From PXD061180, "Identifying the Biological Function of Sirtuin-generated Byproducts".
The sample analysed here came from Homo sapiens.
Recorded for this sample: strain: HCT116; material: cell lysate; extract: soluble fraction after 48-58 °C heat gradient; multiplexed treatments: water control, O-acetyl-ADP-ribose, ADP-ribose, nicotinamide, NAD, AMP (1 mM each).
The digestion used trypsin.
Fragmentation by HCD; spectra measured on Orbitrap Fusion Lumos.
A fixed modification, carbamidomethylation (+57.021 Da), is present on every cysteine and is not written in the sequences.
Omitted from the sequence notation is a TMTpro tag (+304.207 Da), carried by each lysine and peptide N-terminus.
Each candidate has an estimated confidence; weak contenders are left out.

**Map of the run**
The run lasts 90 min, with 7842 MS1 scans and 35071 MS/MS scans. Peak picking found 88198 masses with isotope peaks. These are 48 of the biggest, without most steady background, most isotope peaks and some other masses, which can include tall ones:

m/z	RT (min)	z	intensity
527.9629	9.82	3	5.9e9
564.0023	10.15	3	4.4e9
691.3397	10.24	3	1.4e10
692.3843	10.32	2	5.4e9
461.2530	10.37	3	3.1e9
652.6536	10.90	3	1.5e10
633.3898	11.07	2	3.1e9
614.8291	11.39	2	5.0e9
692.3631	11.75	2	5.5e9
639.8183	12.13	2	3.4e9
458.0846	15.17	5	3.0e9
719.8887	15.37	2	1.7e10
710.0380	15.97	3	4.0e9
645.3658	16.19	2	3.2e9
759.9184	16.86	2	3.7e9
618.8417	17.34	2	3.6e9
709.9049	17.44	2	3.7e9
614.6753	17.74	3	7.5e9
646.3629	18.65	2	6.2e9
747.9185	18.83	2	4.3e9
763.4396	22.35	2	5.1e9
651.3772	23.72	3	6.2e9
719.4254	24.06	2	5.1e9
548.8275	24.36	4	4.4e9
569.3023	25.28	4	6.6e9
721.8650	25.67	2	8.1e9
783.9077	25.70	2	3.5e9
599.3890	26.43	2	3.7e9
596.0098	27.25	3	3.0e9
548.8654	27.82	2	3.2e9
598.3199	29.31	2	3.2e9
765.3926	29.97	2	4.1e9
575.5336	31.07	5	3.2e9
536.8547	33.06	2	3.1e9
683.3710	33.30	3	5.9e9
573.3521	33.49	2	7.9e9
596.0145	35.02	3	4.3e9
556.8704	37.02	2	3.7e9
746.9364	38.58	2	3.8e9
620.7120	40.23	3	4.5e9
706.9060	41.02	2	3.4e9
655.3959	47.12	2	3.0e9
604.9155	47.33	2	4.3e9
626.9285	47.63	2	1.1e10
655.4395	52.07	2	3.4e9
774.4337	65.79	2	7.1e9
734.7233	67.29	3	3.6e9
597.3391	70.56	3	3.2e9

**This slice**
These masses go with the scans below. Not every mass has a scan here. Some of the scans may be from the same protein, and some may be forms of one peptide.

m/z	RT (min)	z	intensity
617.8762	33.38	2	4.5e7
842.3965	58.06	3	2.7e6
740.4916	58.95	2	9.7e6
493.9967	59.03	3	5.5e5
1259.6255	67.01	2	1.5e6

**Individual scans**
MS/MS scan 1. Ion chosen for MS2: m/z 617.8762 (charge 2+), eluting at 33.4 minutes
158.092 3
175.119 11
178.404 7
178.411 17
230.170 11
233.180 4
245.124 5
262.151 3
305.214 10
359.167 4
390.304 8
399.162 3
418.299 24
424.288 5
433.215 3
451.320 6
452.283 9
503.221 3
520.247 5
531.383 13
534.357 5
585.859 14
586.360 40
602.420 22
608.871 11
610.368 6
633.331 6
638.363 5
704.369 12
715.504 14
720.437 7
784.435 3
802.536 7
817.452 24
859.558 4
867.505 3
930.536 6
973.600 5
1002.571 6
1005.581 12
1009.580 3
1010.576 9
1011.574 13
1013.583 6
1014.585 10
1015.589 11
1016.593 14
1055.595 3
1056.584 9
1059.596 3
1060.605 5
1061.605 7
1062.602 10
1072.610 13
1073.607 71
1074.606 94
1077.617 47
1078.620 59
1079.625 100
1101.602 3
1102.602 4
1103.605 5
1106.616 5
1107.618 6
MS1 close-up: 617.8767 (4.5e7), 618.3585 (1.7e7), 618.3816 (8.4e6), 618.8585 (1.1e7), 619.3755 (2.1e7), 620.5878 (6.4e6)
Peak annotations:
158.092	y1-NH3
175.119	y1
245.124	y2-NH3
262.151	y2
305.214	cleaved tag
359.167	y3-NH3
390.304	a1
418.299	b1
433.215	y4
503.221	y5-NH3
520.247	y5
531.383	b2
602.420	b3
608.871	parent-H2O^2
633.331	y6
704.369	y7
715.504	b4
802.536	b5
817.452	y8
859.558	b6
973.600	b7
Proposed peptide: LLALSGNSR
Assignment confidence: 99%
Source protein: Ribonuclease P protein subunit p14 (RPP14, O95059)

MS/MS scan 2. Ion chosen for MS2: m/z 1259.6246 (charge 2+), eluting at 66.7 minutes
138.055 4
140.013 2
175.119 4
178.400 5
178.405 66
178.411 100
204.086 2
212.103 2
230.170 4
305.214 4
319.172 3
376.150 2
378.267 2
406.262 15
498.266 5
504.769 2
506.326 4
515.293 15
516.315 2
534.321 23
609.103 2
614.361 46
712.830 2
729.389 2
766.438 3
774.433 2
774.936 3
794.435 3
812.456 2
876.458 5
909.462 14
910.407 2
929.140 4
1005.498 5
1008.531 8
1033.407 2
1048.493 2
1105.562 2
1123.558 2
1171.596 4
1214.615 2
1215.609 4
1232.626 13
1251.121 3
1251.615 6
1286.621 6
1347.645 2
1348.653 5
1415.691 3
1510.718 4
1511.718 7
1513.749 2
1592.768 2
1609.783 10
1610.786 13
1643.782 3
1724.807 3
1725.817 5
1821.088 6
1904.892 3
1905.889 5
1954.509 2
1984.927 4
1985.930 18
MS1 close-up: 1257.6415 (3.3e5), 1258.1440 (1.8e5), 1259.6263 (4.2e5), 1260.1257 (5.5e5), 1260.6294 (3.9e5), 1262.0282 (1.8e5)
Peak annotations:
175.119	y1
305.214	cleaved tag
319.172	y3
376.150	PYD internal
378.267	a1
406.262	b1
498.266	y5-NH3
506.326	a2
515.293	y5
516.315	b2-H2O
534.321	b2
614.361	y6
729.389	y7
766.438	a4
794.435	b4
876.458	y8
909.462	b5
1005.498	y9
1008.531	b6
1048.493	y18-NH3^2
1171.596	b7
1214.615	y11-H2O
1215.609	y11-NH3
1232.626	y11
1251.121	parent-NH3^2
1251.615	parent-NH3^2+i
1286.621	b8
1347.645	y12
1510.718	y13
1511.718	y13+i
1513.749	b10
1592.768	y14-NH3
1609.783	y14
1610.786	y14+i
1724.807	y15
1725.817	y15+i
1904.892	b13
1905.889	b13+i
1984.927	y17
1985.930	b14-H2O
Proposed peptide: TQPYDVYDQVEFDVPVGSR
Assignment confidence: 99%
Source protein: NADH dehydrogenase [ubiquinone] iron-sulfur protein 2, mitochondrial (NDUFS2, O75306)

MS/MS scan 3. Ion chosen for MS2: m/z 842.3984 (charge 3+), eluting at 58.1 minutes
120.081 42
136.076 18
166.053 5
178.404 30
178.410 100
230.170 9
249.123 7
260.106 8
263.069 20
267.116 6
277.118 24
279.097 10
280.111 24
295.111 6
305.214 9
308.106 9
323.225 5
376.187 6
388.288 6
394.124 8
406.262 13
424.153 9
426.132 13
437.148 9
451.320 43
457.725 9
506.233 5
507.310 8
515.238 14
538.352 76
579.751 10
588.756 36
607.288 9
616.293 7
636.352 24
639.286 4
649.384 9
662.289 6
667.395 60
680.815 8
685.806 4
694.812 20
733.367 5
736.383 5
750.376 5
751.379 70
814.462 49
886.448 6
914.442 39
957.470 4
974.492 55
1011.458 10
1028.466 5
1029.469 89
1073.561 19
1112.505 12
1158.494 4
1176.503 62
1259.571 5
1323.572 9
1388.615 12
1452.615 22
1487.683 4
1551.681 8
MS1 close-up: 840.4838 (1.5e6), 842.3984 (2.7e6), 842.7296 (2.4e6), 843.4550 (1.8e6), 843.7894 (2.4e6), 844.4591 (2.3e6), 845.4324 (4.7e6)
Peak annotations:
120.081	immonium F
136.076	immonium Y
249.123	FE-CO internal
260.106	VC internal
263.069	DM(ox) internal
267.116	M(ox)F-CO internal
277.118	FE internal
279.097	DY internal
280.111	CF-CO internal
295.111	M(ox)F internal
305.214	cleaved tag
308.106	CF internal
376.187	FEV internal
394.124	DYD internal
406.262	b1
424.153	M(ox)FE internal
426.132	YDM(ox) internal
437.148	CFE internal
451.320	y1
507.310	b2
538.352	y2
636.352	b3
649.384	y3-H2O
667.395	y3
733.367	b4-H2O
751.379	b4
814.462	y4
886.448	a5
914.442	b5
957.470	y5-NH3
974.492	y5
1011.458	b6-H2O
1029.469	b6
1073.561	y6
1112.505	b7-CH4SO
1158.494	b7-H2O
1176.503	b7
1259.571	b8-CH4SO
1323.572	b8
1388.615	b9-CH4SO
1452.615	b9
1487.683	b10-CH4SO
1551.681	b10
Proposed peptide: TTEDYDM(ox)FEVCFESK
Assignment confidence: 99%
Source protein: Transmembrane emp24 domain-containing protein 10 (TMED10, P49755)

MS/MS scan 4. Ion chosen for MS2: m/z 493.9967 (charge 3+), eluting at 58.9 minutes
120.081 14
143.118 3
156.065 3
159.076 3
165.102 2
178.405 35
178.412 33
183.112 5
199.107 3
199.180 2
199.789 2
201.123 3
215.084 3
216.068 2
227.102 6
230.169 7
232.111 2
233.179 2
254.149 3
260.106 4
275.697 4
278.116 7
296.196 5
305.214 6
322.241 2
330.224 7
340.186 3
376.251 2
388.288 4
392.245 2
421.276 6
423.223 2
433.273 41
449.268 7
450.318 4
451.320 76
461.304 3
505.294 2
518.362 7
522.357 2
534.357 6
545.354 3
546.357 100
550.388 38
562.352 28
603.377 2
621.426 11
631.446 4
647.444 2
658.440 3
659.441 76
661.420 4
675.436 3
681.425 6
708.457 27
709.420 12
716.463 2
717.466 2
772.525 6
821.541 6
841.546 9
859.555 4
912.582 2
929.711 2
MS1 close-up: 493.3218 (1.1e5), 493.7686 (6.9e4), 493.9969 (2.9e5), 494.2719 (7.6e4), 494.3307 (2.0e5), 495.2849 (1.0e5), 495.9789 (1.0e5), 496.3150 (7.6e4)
Peak annotations:
159.076	SA internal
183.112	IS-H2O internal
201.123	IS internal
275.697	y2^2
305.214	cleaved tag
433.273	b1
451.320	y1
518.362	a2
546.357	b2
550.388	y2
621.426	y3
631.446	a3
659.441	b3
708.457	y4
772.525	b4
821.541	y5
841.546	b5-H2O
859.555	b5
912.582	b6-H2O
Proposed peptide: QLLISAVK
Assignment confidence: 99%
Source protein: Ribonuclease P protein subunit p14 (RPP14, O95059)

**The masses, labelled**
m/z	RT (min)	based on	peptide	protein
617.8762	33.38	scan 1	LLALSGNSR	RPP14
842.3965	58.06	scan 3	TTEDYDM(ox)FEVCFESK	TMED10
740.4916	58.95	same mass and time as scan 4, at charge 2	QLLISAVK	RPP14
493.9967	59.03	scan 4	QLLISAVK	RPP14
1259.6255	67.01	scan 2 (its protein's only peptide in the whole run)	TQPYDVYDQVEFDVPVGSR	NDUFS2 (rests on one peptide)

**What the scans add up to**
- Scans 1 and 4: 2 peptides of Ribonuclease P protein subunit p14 (RPP14, O95059). These scans cover residues 42-49 and 111-119 of its 124 residues.